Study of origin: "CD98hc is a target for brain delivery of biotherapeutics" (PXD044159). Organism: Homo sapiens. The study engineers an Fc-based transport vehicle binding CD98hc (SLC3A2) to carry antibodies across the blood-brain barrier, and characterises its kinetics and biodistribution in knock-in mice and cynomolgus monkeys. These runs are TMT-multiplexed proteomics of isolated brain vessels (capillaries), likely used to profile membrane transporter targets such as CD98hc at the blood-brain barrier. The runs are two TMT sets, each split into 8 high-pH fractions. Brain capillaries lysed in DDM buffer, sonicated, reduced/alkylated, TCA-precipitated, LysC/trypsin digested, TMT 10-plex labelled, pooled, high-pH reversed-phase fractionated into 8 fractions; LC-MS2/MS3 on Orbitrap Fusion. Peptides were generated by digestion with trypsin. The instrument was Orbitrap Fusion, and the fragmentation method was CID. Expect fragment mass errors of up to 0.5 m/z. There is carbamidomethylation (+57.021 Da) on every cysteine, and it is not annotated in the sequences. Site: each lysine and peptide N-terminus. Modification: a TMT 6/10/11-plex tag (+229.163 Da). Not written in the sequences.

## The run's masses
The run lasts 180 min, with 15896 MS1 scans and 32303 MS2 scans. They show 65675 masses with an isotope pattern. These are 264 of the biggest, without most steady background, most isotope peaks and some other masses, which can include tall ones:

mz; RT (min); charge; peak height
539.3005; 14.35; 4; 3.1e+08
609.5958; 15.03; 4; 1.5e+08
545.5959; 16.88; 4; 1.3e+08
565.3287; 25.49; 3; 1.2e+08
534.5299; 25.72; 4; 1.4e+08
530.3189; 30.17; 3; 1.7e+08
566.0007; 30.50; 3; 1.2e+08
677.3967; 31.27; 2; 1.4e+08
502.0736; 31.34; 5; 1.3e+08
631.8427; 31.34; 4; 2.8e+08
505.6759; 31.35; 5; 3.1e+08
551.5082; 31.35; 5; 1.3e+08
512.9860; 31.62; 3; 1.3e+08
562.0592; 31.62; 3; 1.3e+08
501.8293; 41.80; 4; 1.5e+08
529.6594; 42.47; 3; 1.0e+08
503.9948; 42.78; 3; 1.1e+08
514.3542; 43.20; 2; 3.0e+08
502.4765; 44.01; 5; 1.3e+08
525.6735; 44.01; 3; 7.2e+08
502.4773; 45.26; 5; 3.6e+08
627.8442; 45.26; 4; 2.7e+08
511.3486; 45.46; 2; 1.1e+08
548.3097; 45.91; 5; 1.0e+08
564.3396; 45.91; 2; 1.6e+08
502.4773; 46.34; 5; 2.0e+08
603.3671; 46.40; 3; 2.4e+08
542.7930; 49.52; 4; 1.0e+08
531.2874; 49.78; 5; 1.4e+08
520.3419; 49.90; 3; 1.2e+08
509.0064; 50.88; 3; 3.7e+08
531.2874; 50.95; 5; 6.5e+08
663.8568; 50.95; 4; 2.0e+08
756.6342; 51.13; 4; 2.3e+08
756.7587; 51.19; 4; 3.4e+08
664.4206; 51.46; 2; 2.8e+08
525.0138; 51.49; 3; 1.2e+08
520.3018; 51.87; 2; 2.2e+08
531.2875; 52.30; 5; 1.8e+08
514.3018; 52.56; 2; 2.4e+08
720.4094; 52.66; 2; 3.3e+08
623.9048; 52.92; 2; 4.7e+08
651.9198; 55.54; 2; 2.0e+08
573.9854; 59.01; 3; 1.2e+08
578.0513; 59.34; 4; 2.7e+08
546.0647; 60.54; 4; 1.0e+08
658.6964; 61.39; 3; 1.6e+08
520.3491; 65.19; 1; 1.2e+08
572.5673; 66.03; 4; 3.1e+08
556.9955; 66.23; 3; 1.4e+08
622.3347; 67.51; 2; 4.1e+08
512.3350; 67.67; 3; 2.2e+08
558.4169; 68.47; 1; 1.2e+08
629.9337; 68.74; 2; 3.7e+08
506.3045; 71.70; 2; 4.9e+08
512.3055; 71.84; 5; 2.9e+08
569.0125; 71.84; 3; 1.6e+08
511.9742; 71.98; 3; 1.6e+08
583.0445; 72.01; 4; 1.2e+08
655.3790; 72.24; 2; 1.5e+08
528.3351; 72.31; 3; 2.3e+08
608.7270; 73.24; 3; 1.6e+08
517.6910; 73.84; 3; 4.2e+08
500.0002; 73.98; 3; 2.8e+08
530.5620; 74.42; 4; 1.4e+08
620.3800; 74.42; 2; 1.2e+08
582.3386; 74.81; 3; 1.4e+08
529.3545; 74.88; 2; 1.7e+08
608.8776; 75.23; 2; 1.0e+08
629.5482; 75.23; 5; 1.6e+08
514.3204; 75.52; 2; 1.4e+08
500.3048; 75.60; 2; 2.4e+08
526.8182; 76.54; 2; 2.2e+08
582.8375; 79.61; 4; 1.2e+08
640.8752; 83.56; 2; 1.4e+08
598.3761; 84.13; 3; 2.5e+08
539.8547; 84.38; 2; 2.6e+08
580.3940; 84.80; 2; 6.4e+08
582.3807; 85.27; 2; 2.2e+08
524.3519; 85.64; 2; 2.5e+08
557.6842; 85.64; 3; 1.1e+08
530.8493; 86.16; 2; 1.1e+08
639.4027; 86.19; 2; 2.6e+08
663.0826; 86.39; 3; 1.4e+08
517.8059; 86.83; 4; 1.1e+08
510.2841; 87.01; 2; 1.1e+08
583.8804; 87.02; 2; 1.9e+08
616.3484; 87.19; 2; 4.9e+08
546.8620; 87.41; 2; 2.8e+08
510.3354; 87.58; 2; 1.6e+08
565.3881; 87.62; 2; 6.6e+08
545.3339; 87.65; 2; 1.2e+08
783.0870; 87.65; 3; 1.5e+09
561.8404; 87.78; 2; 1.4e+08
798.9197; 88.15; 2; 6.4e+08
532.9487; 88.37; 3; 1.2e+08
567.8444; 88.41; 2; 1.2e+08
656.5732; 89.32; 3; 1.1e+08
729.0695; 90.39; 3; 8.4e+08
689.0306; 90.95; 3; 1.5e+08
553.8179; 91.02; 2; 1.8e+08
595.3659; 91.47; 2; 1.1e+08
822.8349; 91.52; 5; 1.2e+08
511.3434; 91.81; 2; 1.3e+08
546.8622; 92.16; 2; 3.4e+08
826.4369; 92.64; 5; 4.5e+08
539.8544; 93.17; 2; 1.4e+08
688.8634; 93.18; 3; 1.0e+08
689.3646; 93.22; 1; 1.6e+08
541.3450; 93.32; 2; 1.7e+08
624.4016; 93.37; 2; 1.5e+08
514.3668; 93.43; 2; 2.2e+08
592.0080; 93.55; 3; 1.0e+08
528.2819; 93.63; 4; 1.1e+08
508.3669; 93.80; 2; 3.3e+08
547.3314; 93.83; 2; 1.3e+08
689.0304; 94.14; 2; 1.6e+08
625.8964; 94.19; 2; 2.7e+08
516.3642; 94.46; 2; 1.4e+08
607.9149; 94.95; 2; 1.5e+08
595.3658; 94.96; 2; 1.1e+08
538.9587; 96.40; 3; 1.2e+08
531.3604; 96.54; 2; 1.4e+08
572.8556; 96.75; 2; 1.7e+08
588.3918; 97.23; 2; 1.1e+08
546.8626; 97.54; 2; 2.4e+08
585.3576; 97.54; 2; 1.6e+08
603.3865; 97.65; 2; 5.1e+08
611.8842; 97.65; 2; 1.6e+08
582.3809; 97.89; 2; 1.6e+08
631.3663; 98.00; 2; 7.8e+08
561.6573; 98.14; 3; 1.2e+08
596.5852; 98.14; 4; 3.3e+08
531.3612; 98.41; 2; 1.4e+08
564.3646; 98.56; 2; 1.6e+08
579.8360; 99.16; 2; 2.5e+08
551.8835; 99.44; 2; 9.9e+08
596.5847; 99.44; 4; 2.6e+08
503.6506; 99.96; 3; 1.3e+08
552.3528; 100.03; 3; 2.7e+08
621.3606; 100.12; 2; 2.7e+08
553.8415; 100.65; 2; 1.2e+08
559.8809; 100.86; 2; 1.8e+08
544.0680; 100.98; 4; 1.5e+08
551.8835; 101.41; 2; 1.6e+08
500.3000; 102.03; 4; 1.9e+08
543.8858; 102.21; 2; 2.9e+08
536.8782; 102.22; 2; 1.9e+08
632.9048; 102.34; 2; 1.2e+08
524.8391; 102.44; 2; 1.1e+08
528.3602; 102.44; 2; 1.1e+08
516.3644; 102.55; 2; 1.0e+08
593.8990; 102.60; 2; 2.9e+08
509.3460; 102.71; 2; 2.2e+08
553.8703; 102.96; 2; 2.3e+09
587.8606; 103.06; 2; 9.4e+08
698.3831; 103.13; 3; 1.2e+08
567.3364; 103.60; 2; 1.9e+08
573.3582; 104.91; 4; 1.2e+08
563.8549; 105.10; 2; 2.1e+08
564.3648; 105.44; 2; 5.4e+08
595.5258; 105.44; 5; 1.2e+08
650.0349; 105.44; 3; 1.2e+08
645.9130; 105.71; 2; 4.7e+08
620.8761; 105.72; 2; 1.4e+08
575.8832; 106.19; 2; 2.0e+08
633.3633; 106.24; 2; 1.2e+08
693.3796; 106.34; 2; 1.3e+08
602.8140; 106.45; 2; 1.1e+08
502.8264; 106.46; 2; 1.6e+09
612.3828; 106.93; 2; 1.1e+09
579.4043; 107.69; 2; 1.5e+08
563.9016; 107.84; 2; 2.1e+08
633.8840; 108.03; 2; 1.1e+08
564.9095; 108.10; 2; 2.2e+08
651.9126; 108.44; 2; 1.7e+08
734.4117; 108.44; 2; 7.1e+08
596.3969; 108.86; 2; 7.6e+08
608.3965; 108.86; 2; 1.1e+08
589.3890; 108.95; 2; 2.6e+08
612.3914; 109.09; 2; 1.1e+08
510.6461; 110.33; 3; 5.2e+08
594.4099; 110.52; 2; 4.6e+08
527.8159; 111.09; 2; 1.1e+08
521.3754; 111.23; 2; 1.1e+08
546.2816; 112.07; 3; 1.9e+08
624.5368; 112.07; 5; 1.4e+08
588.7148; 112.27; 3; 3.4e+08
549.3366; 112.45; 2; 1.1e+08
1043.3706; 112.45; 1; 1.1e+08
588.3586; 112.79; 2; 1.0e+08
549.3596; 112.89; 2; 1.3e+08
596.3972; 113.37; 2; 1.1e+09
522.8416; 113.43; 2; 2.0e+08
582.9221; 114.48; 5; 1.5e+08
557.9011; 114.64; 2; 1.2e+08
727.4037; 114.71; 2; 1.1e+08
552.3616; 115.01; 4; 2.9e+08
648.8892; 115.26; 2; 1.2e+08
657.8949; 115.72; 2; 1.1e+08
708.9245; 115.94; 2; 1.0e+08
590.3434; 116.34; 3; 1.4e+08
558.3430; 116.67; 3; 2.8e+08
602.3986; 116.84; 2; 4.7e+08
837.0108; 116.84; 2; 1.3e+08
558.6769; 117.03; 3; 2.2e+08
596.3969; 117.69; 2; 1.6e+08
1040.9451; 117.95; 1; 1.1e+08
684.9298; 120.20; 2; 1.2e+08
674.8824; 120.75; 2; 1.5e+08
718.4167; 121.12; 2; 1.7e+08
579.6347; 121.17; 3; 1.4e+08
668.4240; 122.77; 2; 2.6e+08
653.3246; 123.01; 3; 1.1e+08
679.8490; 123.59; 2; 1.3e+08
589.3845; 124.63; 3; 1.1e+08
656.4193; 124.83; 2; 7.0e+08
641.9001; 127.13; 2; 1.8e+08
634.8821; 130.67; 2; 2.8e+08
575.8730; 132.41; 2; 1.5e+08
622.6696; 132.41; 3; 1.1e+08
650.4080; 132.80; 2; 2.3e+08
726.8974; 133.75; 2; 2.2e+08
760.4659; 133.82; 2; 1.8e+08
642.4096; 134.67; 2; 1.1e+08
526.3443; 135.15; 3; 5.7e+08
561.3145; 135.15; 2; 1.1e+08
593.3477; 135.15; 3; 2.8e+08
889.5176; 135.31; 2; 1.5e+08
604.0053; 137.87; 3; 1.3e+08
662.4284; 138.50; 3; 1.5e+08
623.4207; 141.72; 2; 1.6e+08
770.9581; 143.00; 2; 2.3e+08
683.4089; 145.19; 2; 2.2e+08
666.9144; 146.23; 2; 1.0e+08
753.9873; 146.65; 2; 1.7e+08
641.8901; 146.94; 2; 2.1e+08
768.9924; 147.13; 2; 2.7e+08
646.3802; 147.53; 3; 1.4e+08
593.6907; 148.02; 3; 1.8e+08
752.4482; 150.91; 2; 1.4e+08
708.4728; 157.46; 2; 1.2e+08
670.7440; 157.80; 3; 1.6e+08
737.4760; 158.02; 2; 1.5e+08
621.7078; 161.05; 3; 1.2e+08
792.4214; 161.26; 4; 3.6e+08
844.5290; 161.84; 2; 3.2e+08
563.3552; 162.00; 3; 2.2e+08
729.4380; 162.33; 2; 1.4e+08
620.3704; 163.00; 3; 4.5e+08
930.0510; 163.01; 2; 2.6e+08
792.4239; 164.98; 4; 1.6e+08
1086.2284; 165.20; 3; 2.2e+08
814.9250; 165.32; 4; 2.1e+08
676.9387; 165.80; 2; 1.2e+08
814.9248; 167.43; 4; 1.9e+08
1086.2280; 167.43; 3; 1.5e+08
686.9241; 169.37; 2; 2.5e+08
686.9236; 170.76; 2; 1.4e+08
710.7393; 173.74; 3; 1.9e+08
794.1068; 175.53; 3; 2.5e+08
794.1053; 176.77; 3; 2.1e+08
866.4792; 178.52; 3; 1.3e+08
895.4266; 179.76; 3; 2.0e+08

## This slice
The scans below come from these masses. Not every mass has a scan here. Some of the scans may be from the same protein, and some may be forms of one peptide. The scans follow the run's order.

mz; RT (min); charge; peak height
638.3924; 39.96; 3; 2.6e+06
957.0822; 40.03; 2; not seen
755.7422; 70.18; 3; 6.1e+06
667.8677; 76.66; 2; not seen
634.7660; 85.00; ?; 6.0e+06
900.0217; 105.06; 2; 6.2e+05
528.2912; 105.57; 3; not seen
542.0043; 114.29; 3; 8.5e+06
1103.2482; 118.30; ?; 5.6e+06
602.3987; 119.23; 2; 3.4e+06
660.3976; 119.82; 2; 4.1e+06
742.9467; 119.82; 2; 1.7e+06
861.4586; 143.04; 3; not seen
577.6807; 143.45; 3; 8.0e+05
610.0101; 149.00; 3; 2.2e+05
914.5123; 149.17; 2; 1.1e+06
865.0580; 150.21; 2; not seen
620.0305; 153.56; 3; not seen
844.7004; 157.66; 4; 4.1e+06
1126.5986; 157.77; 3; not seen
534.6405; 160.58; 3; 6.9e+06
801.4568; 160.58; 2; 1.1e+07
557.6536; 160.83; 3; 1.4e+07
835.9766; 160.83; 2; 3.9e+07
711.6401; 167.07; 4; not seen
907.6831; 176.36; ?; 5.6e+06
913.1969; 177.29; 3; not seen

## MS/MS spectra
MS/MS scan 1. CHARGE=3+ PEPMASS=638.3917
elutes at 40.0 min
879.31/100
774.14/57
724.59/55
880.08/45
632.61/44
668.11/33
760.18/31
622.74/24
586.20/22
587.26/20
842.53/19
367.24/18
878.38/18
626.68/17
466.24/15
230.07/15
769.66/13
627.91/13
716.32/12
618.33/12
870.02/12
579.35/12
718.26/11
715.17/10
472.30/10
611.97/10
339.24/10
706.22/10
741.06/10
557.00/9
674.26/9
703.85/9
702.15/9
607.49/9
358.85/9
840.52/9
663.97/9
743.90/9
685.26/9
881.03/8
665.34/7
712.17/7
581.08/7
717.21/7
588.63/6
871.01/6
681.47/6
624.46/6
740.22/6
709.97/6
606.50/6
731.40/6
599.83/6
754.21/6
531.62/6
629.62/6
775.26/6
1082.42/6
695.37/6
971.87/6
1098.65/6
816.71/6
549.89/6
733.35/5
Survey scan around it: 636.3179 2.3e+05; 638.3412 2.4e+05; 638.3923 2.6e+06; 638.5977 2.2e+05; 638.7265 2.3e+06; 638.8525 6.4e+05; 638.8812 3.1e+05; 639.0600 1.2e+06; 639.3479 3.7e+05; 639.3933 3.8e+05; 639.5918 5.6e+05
Fragment annotation: 339.24 a1 | 358.85 b4^2+ | 367.24 b1 | 466.24 b2 | 472.30 b6^2+ or y2-H2O | 549.89 y7^2+ | 579.35 b3 | 586.20 b8^2+ | 632.61 p-H2O^3+ | 663.97 b9^2+ | 668.11 y9^2+ | 716.32 b4 | 717.21 b4 iso1 | 724.59 y10^2+ | 769.66 b11^2+ | 774.14 y11^2+ | 840.52 y5-NH3 | 1098.65 y7
Match: HVLHVQLNRPNK
Posterior probability: 0.99
Source protein: Delta(3,5)-Delta(2,4)-dienoyl-CoA isomerase, mitochondrial (ECH1, Q13011)

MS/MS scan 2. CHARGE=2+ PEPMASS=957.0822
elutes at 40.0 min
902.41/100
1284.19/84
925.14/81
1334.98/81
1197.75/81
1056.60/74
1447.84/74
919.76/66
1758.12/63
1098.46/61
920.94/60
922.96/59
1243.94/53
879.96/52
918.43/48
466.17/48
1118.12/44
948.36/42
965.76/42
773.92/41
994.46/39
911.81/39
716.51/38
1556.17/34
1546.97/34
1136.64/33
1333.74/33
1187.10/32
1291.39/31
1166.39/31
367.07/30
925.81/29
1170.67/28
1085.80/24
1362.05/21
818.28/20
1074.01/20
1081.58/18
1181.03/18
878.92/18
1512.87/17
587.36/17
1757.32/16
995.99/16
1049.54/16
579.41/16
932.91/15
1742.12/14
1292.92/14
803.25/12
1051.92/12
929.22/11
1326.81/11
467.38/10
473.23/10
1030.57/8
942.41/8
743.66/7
Same neutral mass as scan 1, at another charge and at about the same time. Shared peaks include that scan's b1, b2, b3, b4, y7 and y11^2+.
Fragment annotation: 367.07 b1 | 466.17 b2 | 473.23 y2-NH3 | 579.41 b3 | 587.36 y3 | 716.51 b4 | 743.66 y4 | 773.92 y11^2+ | 948.36 p-H2O^2+ | 1056.60 b7 | 1081.58 y7-NH3 | 1098.46 y7 | 1170.67 b8 | 1197.75 y8 | 1326.81 b9 | 1334.98 y9 | 1447.84 y10 | 1546.97 y11
Match: HVLHVQLNRPNK
Posterior probability: 0.99
Source protein: Delta(3,5)-Delta(2,4)-dienoyl-CoA isomerase, mitochondrial (ECH1, Q13011)

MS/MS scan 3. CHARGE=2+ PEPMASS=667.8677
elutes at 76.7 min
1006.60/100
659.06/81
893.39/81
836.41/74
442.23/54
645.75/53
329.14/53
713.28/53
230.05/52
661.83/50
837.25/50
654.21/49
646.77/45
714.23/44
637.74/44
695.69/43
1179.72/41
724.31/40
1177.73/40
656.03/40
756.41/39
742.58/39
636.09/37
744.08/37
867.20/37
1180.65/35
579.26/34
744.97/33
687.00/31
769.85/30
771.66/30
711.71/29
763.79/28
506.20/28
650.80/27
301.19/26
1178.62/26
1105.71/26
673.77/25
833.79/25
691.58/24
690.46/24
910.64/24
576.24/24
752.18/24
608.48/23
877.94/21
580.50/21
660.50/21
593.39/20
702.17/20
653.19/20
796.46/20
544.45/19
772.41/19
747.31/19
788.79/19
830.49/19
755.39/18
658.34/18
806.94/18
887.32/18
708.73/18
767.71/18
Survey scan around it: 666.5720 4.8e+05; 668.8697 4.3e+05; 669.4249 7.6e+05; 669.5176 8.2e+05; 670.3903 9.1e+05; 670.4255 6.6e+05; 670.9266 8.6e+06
Fragment annotation: 301.19 a1 | 329.14 b1 | 442.23 b2 | 576.24 y4-NH3 | 579.26 b3 | 593.39 y4 | 659.06 p-H2O^2+ | 742.58 b4 | 756.41 y5 | 893.39 y6 | 910.64 b5-H2O | 1006.60 y7
Match: VLHYWTMR
Posterior probability: 0.98
Source protein: Triple functional domain protein (TRIO, O75962)

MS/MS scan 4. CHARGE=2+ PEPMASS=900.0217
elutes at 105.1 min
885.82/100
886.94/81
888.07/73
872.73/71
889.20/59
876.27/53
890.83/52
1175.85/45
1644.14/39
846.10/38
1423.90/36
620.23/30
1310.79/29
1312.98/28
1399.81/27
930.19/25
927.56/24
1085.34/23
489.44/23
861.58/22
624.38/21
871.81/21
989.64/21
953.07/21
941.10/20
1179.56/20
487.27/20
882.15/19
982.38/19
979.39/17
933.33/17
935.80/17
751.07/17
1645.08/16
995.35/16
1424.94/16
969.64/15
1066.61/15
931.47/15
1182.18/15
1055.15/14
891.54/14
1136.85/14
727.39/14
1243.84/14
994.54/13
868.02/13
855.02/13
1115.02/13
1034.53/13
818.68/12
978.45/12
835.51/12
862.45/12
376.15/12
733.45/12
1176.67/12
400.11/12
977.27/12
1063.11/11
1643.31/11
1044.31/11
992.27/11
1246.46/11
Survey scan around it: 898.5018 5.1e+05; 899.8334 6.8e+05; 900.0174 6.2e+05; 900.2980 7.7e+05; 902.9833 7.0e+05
Fragment annotation: 487.27 b3 | 489.44 y2 | 624.38 b4 | 733.45 y4 | 861.58 y5 | 862.45 y5 iso1 | 890.83 p-H2O^2+ | 989.64 y6 | 1066.61 b7 | 1175.85 y7 | 1176.67 y7 iso1 | 1179.56 b8 | 1310.79 b9 | 1399.81 y9 | 1423.90 b10 | 1424.94 b10 iso1
Match: VASHWQQLMLK
Posterior probability: 0.99
Source protein: Triple functional domain protein (TRIO, O75962)

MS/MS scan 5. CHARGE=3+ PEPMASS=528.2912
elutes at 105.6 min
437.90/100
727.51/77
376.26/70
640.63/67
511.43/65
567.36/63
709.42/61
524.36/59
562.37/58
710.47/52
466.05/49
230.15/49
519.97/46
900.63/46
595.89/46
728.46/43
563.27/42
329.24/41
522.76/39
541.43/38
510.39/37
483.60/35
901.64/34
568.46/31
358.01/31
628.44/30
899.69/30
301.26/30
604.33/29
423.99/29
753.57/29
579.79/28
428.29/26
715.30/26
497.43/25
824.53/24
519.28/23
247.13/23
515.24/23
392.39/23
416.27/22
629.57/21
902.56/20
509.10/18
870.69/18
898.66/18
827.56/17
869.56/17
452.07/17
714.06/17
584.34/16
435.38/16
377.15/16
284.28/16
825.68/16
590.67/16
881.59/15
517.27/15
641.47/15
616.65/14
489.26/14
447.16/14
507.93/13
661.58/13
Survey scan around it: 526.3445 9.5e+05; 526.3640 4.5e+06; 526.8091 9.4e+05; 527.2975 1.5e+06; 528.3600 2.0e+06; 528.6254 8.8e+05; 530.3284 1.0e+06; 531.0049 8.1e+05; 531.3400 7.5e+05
Fragment annotation: 284.28 b3^2+ | 301.26 a1 | 329.24 b1 | 358.01 b4^2+ | 376.26 y1 | 377.15 y1 iso1 | 435.38 y4^2+ | 437.90 b5^2+ | 509.10 y5^2+ | 511.43 b6^2+ | 562.37 y2 | 567.36 b3 | 568.46 b3 iso1 | 604.33 b7^2+ | 709.42 y3 | 869.56 y4
Match: VTHFCFWK
Posterior probability: 0.99
Source protein: SEC14 domain and spectrin repeat-containing protein 1 (SESTD1, Q86VW0)

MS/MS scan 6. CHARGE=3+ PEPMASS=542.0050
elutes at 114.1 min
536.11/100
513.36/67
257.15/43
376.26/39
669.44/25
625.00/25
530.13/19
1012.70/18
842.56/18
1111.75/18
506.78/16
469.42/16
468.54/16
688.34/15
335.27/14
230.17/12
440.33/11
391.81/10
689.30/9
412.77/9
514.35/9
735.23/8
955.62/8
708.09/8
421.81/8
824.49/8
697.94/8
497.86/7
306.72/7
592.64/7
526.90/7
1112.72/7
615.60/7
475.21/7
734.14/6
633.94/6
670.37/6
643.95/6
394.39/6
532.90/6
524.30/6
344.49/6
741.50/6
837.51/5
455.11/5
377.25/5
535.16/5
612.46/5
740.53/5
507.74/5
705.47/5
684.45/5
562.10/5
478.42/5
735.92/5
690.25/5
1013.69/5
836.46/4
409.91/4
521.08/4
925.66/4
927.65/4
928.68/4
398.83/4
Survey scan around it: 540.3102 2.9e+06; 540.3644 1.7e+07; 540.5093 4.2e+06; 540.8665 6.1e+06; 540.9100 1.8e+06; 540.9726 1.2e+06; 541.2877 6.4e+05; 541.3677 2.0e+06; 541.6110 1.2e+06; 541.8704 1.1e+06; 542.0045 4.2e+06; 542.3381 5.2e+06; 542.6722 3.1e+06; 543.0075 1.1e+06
Fragment annotation: 257.15 y2^2+ | 306.72 y3^2+ | 335.27 y4^2+ | 376.26 y1 | 377.25 y1 iso1 | 391.81 y5^2+ | 412.77 b6-H2O^2+ | 421.81 b6^2+ | 440.33 b2 | 469.42 b7-H2O^2+ | 478.42 b7^2+ | 497.86 b8-H2O^2+ | 506.78 b8^2+ | 513.36 y2 | 514.35 y2 iso1 | 536.11 p-H2O^3+ | 612.46 y3 | 625.00 b10^2+ | 669.44 y4 | 670.37 y4 iso1 | 684.45 b4 | 741.50 b5 | 824.49 b6-H2O | 842.56 b6 | 955.62 b7 | 1012.70 b8 | 1013.69 b8 iso1 | 1111.75 b9 | 1112.72 b9 iso1
Match: PLPFGTLGVHK
Posterior probability: 0.99
Source protein: DNA ligase 3 (LIG3, P49916)

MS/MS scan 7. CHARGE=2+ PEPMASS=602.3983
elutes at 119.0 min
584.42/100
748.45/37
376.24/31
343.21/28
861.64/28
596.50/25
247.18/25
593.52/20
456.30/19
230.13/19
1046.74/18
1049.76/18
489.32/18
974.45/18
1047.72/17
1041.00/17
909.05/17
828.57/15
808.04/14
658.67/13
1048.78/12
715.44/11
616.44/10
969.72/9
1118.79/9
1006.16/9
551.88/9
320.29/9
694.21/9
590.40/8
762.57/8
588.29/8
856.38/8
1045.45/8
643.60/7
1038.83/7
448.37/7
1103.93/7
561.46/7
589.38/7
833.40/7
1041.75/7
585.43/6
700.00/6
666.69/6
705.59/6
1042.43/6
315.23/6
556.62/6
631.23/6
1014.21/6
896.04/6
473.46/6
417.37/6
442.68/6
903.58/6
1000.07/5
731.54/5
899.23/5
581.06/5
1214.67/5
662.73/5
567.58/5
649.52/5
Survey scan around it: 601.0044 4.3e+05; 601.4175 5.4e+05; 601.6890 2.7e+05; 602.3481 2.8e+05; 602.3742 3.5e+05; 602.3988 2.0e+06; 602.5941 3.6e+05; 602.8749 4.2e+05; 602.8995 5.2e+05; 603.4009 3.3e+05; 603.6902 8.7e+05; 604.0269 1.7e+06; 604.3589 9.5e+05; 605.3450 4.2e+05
Fragment annotation: 376.24 y1 | 448.37 b2 | 489.32 y2 | 561.46 b3 | 593.52 p-H2O^2+ | 715.44 b5 | 828.57 b6 | 903.58 y6
Match: AFLPGLK
Posterior probability: 0.90
Source protein: Neurogenic locus notch homolog protein 3 (NOTCH3, Q9UM47) (or a close relative)

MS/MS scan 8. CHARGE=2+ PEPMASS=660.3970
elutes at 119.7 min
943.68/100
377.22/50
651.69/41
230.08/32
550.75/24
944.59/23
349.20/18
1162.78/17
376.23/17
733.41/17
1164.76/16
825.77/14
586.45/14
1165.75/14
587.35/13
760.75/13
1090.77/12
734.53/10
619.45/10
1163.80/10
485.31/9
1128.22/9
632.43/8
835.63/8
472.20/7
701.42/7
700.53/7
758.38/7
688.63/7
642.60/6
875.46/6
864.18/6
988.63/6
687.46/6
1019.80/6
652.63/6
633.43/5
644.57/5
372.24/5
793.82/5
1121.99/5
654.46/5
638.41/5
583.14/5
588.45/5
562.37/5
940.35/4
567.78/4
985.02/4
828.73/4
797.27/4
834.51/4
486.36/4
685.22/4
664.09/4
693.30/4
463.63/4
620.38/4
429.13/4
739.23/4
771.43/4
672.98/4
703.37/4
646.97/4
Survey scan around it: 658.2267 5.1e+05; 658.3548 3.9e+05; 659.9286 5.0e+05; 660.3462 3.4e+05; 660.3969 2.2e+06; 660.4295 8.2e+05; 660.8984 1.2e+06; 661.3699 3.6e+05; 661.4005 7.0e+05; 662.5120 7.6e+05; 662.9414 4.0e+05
Fragment annotation: 349.20 a1 | 376.23 y1 | 377.22 b1 | 562.37 y2 | 587.35 b3 | 588.45 b3 iso1 | 619.45 y3 | 620.38 y3 iso1 | 651.69 p-H2O^2+ | 701.42 b4 | 733.41 y4 | 734.53 y4 iso1 | 758.38 b5 | 943.68 y6
Match: FPINGWK
Posterior probability: 0.99
Source protein: Phosphatidylinositol-3-phosphate phosphatase MTMR1 (MTMR1, Q13613)

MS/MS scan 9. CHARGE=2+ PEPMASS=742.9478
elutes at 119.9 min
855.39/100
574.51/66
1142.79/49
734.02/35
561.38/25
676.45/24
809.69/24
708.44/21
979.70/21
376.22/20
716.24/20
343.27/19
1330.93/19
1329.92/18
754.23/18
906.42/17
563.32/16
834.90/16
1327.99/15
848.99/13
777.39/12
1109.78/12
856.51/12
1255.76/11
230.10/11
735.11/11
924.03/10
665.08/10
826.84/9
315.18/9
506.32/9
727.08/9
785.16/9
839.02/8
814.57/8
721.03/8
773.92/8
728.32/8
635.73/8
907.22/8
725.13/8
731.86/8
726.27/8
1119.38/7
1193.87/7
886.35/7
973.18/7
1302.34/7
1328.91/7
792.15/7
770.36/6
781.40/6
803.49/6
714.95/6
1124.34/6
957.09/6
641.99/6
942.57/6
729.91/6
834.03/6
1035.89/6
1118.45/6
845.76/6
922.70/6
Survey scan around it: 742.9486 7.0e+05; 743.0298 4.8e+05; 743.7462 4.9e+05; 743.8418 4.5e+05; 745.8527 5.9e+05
Fragment annotation: 315.18 a1 | 343.27 b1 | 376.22 y1 | 506.32 b2 | 561.38 y3 | 563.32 b3 | 676.45 b4 | 708.44 y4 | 734.02 p-H2O^2+ | 777.39 b5 | 809.69 y5 | 906.42 b6-H2O | 907.22 b6-H2O iso1 | 922.70 y6 | 979.70 y7 | 1109.78 b8 | 1142.79 y8
Match: IYGLTFGQK
Posterior probability: 0.99
Source protein: Podocan (PODN, Q7Z5L7)

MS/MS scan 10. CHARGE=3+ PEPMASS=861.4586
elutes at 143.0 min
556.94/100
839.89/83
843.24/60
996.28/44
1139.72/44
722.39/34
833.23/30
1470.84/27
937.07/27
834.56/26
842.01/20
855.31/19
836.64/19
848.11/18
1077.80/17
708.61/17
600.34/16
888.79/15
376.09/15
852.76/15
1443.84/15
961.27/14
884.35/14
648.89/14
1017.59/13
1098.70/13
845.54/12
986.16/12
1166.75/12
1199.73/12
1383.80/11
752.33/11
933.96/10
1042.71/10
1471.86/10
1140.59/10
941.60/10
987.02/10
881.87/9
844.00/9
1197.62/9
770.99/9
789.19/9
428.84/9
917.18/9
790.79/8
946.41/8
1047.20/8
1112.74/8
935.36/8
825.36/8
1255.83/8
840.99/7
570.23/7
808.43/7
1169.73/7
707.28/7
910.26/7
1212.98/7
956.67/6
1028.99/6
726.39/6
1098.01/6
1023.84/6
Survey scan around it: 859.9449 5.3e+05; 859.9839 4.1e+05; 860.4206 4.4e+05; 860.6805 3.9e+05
Fragment annotation: 556.94 b8^2+ | 600.34 b9^2+ | 648.89 b10^2+ | 722.39 b11^2+ | 726.39 y6 | 770.99 b12^2+ | 941.60 y9 | 1042.71 y10 | 1112.74 b8 | 1139.72 y11 | 1140.59 y11 iso1 | 1199.73 b9 | 1383.80 y13 | 1443.84 b11 | 1470.84 y14 | 1471.86 y14 iso1
Match: SRPSQVLDSPFPTGSAFGFSLR
Posterior probability: 0.90
Source protein: Integrin alpha-IIb (ITGA2B, P08514)

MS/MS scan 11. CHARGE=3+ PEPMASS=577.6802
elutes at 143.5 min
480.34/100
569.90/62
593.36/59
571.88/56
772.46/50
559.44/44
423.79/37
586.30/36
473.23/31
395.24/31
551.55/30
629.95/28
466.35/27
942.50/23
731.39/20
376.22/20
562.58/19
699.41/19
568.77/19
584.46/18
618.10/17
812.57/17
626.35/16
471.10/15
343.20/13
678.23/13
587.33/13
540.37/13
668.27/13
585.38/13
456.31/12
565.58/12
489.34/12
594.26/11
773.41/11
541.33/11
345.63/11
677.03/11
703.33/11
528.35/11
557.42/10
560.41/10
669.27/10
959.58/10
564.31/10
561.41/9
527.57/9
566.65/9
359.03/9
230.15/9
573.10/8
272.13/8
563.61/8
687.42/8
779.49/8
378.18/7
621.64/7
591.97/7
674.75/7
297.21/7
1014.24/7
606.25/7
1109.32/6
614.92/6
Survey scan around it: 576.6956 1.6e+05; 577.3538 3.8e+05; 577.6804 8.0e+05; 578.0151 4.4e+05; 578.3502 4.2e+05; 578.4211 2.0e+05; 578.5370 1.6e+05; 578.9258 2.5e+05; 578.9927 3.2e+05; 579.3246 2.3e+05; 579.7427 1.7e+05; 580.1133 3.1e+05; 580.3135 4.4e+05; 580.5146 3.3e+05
Fragment annotation: 272.13 y2 | 297.21 b3^2+ | 343.20 b1 | 345.63 b4^2+ | 395.24 b5^2+ | 423.79 b6^2+ | 473.23 y4 | 480.34 b2 or b7^2+ | 564.31 b8-H2O^2+ | 569.90 y10^2+ | 571.88 p-H2O^3+ | 586.30 y5 | 587.33 y5 iso1 | 593.36 b3 | 594.26 b3 iso1 | 626.35 y11^2+ | 629.95 b9^2+ | 772.46 y6 | 773.41 y6 iso1 | 942.50 y8 | 959.58 b7
Match: LHLPVGLWINSPR
Posterior probability: 0.99
Source protein: Ras-interacting protein 1 (RASIP1, Q5U651)

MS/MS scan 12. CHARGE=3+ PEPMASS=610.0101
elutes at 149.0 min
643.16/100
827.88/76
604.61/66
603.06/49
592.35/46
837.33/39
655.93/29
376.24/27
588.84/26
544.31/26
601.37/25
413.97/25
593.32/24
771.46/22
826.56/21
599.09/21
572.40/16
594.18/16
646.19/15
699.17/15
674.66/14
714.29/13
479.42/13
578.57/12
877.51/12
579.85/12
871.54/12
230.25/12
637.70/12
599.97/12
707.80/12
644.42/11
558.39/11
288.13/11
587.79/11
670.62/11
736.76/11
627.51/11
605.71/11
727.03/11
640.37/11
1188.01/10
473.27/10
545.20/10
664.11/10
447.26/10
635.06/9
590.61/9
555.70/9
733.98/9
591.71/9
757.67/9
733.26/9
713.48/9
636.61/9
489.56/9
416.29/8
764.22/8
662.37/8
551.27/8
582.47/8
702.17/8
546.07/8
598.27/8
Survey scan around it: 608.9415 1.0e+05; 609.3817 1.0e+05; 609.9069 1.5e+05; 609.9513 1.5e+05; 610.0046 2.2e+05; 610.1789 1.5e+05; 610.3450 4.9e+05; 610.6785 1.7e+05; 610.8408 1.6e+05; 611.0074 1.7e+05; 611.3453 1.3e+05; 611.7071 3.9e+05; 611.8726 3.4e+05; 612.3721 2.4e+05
Fragment annotation: 288.13 y2 | 416.29 y3 | 479.42 b6^2+ | 544.31 y4 | 545.20 y4 iso1 | 558.39 y9^2+ | 572.40 a3 | 643.16 b9^2+ or y5 | 713.48 b4 | 826.56 b5 | 827.88 b12^2+ | 871.54 y7
Match: LPCILMNNVQQLR
Posterior probability: 0.99
Source protein: Protein unc-13 homolog B (UNC13B, O14795)

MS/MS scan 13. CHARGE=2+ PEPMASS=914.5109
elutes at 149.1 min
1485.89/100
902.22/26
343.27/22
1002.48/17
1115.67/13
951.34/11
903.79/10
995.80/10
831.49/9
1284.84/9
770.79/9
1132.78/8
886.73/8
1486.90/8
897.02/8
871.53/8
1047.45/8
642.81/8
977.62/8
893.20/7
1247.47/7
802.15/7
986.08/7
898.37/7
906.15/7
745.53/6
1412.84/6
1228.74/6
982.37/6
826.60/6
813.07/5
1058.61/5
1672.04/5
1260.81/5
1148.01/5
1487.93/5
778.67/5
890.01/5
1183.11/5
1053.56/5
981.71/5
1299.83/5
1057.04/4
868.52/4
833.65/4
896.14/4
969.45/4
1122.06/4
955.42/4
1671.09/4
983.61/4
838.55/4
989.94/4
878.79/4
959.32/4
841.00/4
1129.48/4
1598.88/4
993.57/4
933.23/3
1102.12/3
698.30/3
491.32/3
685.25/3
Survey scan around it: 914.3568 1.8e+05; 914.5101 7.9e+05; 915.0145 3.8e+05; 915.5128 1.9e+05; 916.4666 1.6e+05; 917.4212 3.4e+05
Fragment annotation: 343.27 b1 | 826.60 b5 | 871.53 y7 | 1002.48 y8 | 1053.56 b7-H2O | 1115.67 y9 | 1228.74 y10 | 1284.84 b9 | 1412.84 b10 | 1485.89 y12 | 1486.90 y12 iso1
Match: LPCILMNNVQQLR
Posterior probability: 0.99
Source protein: Protein unc-13 homolog B (UNC13B, O14795)

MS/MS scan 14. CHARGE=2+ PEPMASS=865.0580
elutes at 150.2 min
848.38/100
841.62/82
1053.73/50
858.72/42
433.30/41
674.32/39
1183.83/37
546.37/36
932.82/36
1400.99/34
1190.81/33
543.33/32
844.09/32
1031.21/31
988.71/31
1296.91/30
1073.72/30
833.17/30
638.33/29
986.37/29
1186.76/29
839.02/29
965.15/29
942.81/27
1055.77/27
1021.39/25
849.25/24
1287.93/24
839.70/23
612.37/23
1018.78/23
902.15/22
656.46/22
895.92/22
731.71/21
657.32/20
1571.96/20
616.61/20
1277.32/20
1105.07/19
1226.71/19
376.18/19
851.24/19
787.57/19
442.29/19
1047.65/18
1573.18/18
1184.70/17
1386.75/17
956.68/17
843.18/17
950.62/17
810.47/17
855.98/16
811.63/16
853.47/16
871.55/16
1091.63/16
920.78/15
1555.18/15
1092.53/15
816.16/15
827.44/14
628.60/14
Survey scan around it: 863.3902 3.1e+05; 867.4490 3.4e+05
Fragment annotation: 376.18 y1 | 433.30 y2 | 442.29 b2 | 543.33 b3 | 546.37 y3 | 628.60 a4 | 638.33 b4-H2O | 656.46 b4 or y4-H2O | 674.32 y4 | 787.57 y5 | 853.47 b6-H2O | 855.98 p-H2O^2+ | 858.72 y6 | 871.55 b6 | 942.81 b7 | 1055.77 b8 | 1073.72 y8 | 1183.83 b9 | 1184.70 b9 iso1 | 1186.76 y9 | 1287.93 y10 | 1296.91 b10 | 1400.99 y11
Match: VLTLSQAIQLGK
Posterior probability: 0.90
Source protein: Microtubule-actin cross-linking factor 1, isoforms 1/2/3/4/5 (MACF1, Q9UPN3)

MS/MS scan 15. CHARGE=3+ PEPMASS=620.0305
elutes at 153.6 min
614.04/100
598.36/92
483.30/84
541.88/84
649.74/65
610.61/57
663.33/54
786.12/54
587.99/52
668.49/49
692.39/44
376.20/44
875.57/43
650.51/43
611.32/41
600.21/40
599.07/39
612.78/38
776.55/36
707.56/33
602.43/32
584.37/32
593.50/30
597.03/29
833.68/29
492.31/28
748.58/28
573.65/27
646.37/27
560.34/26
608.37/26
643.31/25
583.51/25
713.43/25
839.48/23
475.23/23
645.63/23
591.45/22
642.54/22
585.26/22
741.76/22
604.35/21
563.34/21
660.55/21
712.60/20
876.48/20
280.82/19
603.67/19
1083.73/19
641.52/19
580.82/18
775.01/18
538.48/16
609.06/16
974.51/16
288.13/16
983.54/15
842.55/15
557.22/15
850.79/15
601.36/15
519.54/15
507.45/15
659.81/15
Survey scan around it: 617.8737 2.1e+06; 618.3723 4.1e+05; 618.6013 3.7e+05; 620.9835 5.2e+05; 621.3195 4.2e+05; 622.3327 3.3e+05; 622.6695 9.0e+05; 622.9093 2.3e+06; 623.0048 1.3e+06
Fragment annotation: 288.13 y2 | 483.30 b7-H2O^2+ | 492.31 b7^2+ | 538.48 y9^2+ | 541.88 b8^2+ | 584.37 b3 | 598.36 b9^2+ | 614.04 p-H2O^3+ | 646.37 y5-NH3 | 663.33 y5 | 712.60 b4 | 776.55 y6 | 786.12 b12^2+ | 833.68 b13-H2O^2+ | 842.55 b13^2+ | 875.57 y7 | 876.48 y7 iso1 | 974.51 y8 | 983.54 b7
Match: QLLQATVVLCQSLR
Posterior probability: 0.99
Source protein: SEC14 domain and spectrin repeat-containing protein 1 (SESTD1, Q86VW0)

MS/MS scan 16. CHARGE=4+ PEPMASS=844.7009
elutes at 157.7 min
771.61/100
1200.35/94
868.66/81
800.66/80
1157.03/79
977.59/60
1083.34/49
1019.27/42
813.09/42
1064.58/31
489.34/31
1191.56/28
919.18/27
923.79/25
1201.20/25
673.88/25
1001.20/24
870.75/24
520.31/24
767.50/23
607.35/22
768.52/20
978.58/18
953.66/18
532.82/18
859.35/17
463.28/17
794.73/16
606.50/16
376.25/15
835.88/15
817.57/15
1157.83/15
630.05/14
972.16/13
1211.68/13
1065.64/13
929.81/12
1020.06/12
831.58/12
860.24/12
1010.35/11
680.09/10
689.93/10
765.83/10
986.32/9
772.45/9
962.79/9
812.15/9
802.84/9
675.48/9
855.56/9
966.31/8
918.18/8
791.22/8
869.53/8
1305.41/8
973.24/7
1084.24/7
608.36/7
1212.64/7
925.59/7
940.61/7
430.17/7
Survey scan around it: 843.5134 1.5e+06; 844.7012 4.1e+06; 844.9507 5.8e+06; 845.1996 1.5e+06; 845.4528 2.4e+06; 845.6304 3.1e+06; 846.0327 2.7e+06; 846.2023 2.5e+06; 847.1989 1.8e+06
Fragment annotation: 376.25 y1 | 463.28 y2 or a2 | 489.34 y7^2+ | 520.31 y3 | 532.82 y8^2+ | 606.50 y9^2+ | 607.35 y4 | 608.36 y4 iso1 | 767.50 y5 | 812.15 b14^2+ or y21^3+ | 868.66 b15^2+ | 919.18 b16^2+ | 925.59 b7-NH3 | 953.66 b17-H2O^2+ | 962.79 b17^2+ or y26^3+ | 977.59 y7 | 978.58 y7 iso1 | 1019.27 b18^2+ | 1064.58 y8 | 1065.64 y8 iso1 | 1083.34 b19^2+ | 1157.03 b20^2+ | 1200.35 b21^2+ | 1211.68 y9 | 1212.64 y9 iso1 | 1305.41 b23^2+
Match: TCAPLAVLQGHSASITSLQFSPLCSGSK
Posterior probability: 0.99
Source protein: PH-interacting protein (PHIP, Q8WWQ0)

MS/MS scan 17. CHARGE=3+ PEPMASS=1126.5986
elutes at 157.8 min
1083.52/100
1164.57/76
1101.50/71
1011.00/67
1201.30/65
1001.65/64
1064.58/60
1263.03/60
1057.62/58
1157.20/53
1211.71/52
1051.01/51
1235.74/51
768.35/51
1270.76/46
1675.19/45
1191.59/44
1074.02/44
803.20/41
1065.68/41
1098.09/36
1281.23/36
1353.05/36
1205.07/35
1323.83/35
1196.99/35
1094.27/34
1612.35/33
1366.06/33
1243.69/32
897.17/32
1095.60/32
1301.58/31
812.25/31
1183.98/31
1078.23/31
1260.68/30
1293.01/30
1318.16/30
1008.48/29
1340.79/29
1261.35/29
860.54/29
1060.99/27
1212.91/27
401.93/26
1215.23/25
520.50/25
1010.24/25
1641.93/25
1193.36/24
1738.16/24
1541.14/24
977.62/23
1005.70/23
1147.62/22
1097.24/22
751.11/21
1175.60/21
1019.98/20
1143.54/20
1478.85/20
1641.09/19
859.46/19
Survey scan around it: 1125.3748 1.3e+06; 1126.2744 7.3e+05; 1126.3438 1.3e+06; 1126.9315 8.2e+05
Fragment annotation: 520.50 y3 | 768.35 b13^2+ | 812.25 b14^2+ | 859.46 b15-H2O^2+ | 977.62 y7 | 1010.24 b18-H2O^2+ or y27-H2O^3+ | 1064.58 y8 | 1065.68 y8 iso1 | 1083.52 b19^2+ | 1157.20 b20^2+ | 1211.71 y9 | 1340.79 y10 | 1641.93 y13
Match: TCAPLAVLQGHSASITSLQ[Deamidated]FSPLCSGSK isolated at M+1
Posterior probability: 0.55
Close rivals: TCAPLAVLQGHSASITSLQFSPLCSGSK isolated at M+2 (0.10)
The 1 Da shift has two readings: isotope or deamidation.
Source protein: PH-interacting protein (PHIP, Q8WWQ0), if the peptide is right

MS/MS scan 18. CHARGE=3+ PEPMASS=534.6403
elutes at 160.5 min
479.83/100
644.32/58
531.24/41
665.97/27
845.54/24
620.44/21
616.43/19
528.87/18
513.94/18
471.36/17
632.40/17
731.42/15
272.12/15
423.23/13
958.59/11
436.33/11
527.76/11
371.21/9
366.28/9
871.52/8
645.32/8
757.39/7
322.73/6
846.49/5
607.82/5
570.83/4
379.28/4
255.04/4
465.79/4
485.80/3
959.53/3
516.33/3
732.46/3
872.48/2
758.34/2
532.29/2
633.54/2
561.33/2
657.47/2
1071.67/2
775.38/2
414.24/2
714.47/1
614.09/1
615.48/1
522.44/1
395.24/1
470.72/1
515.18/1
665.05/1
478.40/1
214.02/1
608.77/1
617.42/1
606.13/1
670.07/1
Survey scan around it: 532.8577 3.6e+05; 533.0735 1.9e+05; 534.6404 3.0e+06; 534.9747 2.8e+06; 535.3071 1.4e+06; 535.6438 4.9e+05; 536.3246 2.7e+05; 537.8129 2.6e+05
Fragment annotation: 255.04 y2-NH3 | 272.12 y2 | 322.73 y5^2+ | 366.28 b5^2+ | 371.21 y3 | 379.28 y6^2+ | 423.23 b6^2+ | 436.33 y7^2+ | 479.83 b7^2+ | 485.80 y8^2+ | 527.76 b8-H2O^2+ or b8-NH3^2+ | 528.87 p-H2O^3+ | 531.24 y4 | 532.29 y4 iso1 | 561.33 b3 | 616.43 b9^2+ | 632.40 b4 | 633.54 b4 iso1 | 644.32 y5 | 645.32 y5 iso1 | 665.97 b10^2+ | 731.42 b5 | 732.46 b5 iso1 | 757.39 y6 | 758.34 y6 iso1 | 845.54 b6 | 846.49 b6 iso1 | 871.52 y7 | 872.48 y7 iso1 | 958.59 b7 | 959.53 b7 iso1 | 1071.67 b8
Match: LSMAVNLLCVPR
Posterior probability: 0.99
Source protein: Ras-interacting protein 1 (RASIP1, Q5U651)

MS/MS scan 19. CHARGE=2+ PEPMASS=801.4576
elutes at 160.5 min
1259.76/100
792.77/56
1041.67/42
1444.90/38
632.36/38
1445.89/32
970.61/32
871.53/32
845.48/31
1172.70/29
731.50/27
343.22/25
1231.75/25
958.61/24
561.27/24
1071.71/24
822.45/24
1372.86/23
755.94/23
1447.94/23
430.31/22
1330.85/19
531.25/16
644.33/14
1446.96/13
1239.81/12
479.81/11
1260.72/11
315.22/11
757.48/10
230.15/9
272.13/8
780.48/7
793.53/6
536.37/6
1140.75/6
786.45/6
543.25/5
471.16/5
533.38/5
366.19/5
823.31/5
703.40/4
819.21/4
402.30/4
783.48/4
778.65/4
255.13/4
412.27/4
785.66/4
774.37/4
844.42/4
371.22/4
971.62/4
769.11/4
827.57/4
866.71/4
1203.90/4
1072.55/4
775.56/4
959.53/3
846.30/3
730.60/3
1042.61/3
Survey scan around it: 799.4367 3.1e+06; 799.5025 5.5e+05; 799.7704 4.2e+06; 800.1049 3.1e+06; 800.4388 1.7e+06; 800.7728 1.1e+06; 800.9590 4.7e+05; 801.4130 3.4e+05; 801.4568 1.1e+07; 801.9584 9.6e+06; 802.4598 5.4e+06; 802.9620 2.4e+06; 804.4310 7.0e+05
The same neutral mass as scan 18, at another charge and at about the same time. Recurring here: scan 18's b7, b8, y2, y3, y4, y5, y6 and y7.
Fragment annotation: 255.13 y2-NH3 | 272.13 y2 | 315.22 a1 | 343.22 b1 | 371.22 y3 | 402.30 a2 | 412.27 b2-H2O | 430.31 b2 | 531.25 y4 | 533.38 a3 | 543.25 b3-H2O | 561.27 b3 | 632.36 b4 | 644.33 y5 | 703.40 a5 | 731.50 b5 | 757.48 y6 | 792.77 p-H2O^2+ | 827.57 b6-H2O | 845.48 b6 | 846.30 b6 iso1 | 871.53 y7 | 958.61 b7 | 959.53 b7 iso1 | 970.61 y8 | 971.62 y8 iso1 | 1041.67 y9 | 1042.61 y9 iso1 | 1071.71 b8 | 1072.55 b8 iso1 | 1172.70 y10 | 1231.75 b9 | 1259.76 y11 | 1260.72 y11 iso1 | 1330.85 b10
Match: LSMAVNLLCVPR
Posterior probability: 0.99
Source protein: Ras-interacting protein 1 (RASIP1, Q5U651)

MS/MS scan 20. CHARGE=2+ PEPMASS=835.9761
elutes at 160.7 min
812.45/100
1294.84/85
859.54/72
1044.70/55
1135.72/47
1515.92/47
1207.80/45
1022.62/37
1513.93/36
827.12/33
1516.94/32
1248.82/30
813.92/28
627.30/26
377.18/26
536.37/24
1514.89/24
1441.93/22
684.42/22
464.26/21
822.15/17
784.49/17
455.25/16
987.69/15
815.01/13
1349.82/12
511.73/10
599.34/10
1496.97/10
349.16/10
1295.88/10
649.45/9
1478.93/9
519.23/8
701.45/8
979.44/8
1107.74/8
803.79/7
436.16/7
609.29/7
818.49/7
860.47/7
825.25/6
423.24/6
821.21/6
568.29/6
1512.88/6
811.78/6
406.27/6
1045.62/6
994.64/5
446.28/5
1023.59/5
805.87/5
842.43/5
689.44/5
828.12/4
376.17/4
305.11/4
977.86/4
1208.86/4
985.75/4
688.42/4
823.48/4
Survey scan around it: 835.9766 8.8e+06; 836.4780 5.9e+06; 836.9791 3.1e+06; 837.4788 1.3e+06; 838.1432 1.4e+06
Fragment annotation: 349.16 a1 | 377.18 b1 | 406.27 y3-NH3 | 423.24 y3 | 446.28 b2-H2O | 464.26 b2 | 536.37 y4 | 599.34 a3 | 609.29 b3-H2O | 627.30 b3 | 649.45 y5 | 684.42 b4 | 784.49 a5 | 812.45 b5 | 827.12 p-H2O^2+ | 859.54 y7 | 860.47 y7 iso1 | 987.69 y8 | 994.64 a7 | 1022.62 b7 | 1023.59 b7 iso1 | 1044.70 y9 | 1045.62 y9 iso1 | 1107.74 a8 | 1135.72 b8 | 1207.80 y10 | 1208.86 y10 iso1 | 1248.82 b9 | 1294.84 y11 | 1295.88 y11 iso1 | 1349.82 b10 | 1478.93 b11-H2O | 1496.97 b11
Match: FSYGQPLILTFR
Posterior probability: 0.99
Source protein: Laminin subunit gamma-3 (LAMC3, Q9Y6N6)

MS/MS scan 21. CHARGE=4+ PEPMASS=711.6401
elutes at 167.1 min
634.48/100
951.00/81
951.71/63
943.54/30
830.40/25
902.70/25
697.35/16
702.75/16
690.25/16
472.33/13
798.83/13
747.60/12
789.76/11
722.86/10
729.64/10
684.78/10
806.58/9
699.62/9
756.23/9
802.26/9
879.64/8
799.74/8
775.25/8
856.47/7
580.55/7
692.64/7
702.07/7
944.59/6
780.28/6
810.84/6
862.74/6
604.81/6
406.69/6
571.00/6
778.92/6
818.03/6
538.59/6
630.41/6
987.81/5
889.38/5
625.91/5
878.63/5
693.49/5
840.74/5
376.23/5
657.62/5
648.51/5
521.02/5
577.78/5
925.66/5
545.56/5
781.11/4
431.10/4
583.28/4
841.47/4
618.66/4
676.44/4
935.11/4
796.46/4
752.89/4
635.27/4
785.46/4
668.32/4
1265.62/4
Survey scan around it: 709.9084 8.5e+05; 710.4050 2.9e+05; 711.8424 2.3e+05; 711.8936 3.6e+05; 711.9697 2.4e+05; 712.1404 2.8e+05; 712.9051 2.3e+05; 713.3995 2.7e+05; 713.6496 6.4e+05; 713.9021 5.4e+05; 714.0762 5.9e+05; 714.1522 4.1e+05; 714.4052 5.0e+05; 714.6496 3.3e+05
Fragment annotation: 472.33 b9^2+ | 634.48 y18^3+ or y11^2+ | 684.78 y12^2+ | 697.35 y6 | 702.75 b14^2+ | 729.64 y21^3+ or b15-H2O^2+ | 830.40 b8 | 902.70 y17^2+ | 943.54 b9 | 944.59 b9 iso1 | 951.00 y18^2+
Match: AAAAGSGDLPPLGPATLLALCVQHSAR
Posterior probability: 0.90
Source protein: Ras-interacting protein 1 (RASIP1, Q5U651)

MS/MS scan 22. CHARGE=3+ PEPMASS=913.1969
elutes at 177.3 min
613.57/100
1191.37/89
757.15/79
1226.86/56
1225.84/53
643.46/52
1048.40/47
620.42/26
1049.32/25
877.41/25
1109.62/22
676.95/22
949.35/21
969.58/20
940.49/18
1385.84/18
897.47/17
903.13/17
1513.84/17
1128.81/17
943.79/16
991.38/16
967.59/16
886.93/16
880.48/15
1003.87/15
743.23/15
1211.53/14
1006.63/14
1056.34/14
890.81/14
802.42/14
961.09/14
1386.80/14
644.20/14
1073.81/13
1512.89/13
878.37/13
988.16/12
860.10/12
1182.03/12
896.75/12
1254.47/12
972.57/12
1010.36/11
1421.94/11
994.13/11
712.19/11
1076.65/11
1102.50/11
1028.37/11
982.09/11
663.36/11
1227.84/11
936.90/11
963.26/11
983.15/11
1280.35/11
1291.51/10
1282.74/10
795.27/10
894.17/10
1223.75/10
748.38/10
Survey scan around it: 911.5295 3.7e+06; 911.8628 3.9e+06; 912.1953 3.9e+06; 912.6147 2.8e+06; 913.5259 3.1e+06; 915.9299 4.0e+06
Fragment annotation: 613.57 y10^2+ | 620.42 b11^2+ | 643.46 y4 | 676.95 b12^2+ | 757.15 b13^2+ | 802.42 b6 | 972.57 b8 | 1048.40 b19^2+ | 1128.81 y9 | 1182.03 b22^2+ | 1211.53 y22^2+ | 1225.84 y10 | 1385.84 y11 | 1386.80 y11 iso1 | 1512.89 b13
Match: SPPGPHGLGPLLCPPGAFLPGLK
Posterior probability: 0.99
Source protein: Neurogenic locus notch homolog protein 3 (NOTCH3, Q9UM47)

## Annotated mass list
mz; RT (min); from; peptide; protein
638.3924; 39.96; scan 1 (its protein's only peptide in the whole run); HVLHVQLNRPNK; ECH1 (rests on one peptide)
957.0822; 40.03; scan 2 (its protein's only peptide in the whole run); HVLHVQLNRPNK; ECH1 (rests on one peptide)
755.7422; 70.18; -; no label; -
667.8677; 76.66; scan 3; VLHYWTMR; TRIO
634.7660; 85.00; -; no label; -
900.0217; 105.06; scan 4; VASHWQQLMLK; TRIO
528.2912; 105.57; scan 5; VTHFCFWK; SESTD1
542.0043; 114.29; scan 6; PLPFGTLGVHK; LIG3
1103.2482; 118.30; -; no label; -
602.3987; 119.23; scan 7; AFLPGLK; NOTCH3 (or a close relative)
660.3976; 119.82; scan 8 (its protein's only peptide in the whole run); FPINGWK; MTMR1 (rests on one peptide)
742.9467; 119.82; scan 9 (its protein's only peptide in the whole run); IYGLTFGQK; PODN (rests on one peptide)
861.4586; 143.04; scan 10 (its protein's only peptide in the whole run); SRPSQVLDSPFPTGSAFGFSLR; ITGA2B (rests on one peptide)
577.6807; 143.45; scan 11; LHLPVGLWINSPR; RASIP1
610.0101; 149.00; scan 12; LPCILMNNVQQLR; UNC13B
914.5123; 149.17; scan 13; LPCILMNNVQQLR; UNC13B
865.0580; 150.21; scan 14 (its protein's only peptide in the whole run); VLTLSQAIQLGK; MACF1 (rests on one peptide)
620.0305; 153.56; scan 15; QLLQATVVLCQSLR; SESTD1
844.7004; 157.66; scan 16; TCAPLAVLQGHSASITSLQFSPLCSGSK; PHIP
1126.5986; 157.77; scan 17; TCAPLAVLQGHSASITSLQ[Deamidated]FSPLCSGSK isolated at M+1 (uncertain); PHIP, if the peptide is right
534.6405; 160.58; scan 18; LSMAVNLLCVPR; RASIP1
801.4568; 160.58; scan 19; LSMAVNLLCVPR; RASIP1
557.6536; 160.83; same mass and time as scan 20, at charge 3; FSYGQPLILTFR; LAMC3
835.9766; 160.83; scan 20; FSYGQPLILTFR; LAMC3
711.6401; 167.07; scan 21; AAAAGSGDLPPLGPATLLALCVQHSAR; RASIP1
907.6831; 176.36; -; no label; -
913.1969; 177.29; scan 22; SPPGPHGLGPLLCPPGAFLPGLK; NOTCH3

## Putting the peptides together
- Scans 3 and 4: 2 peptides of Triple functional domain protein (TRIO, O75962). These scans cover residues 992-1002 and 1123-1130 of its 3097 residues.
- Scans 5 and 15: 2 peptides of SEC14 domain and spectrin repeat-containing protein 1 (SESTD1, Q86VW0). These scans cover residues 108-115 and 557-570 of its 696 residues.
- Scans 7 and 22: 2 peptides of Neurogenic locus notch homolog protein 3 (NOTCH3, Q9UM47). These scans cover residues 2032-2054 of its 2321 residues. 1 of the peptides could also come from a close relative.
- Scans 11, 18, 19 and 21: 3 peptides of Ras-interacting protein 1 (RASIP1, Q5U651). These scans cover residues 17-29, 562-588 and 832-843 of its 963 residues.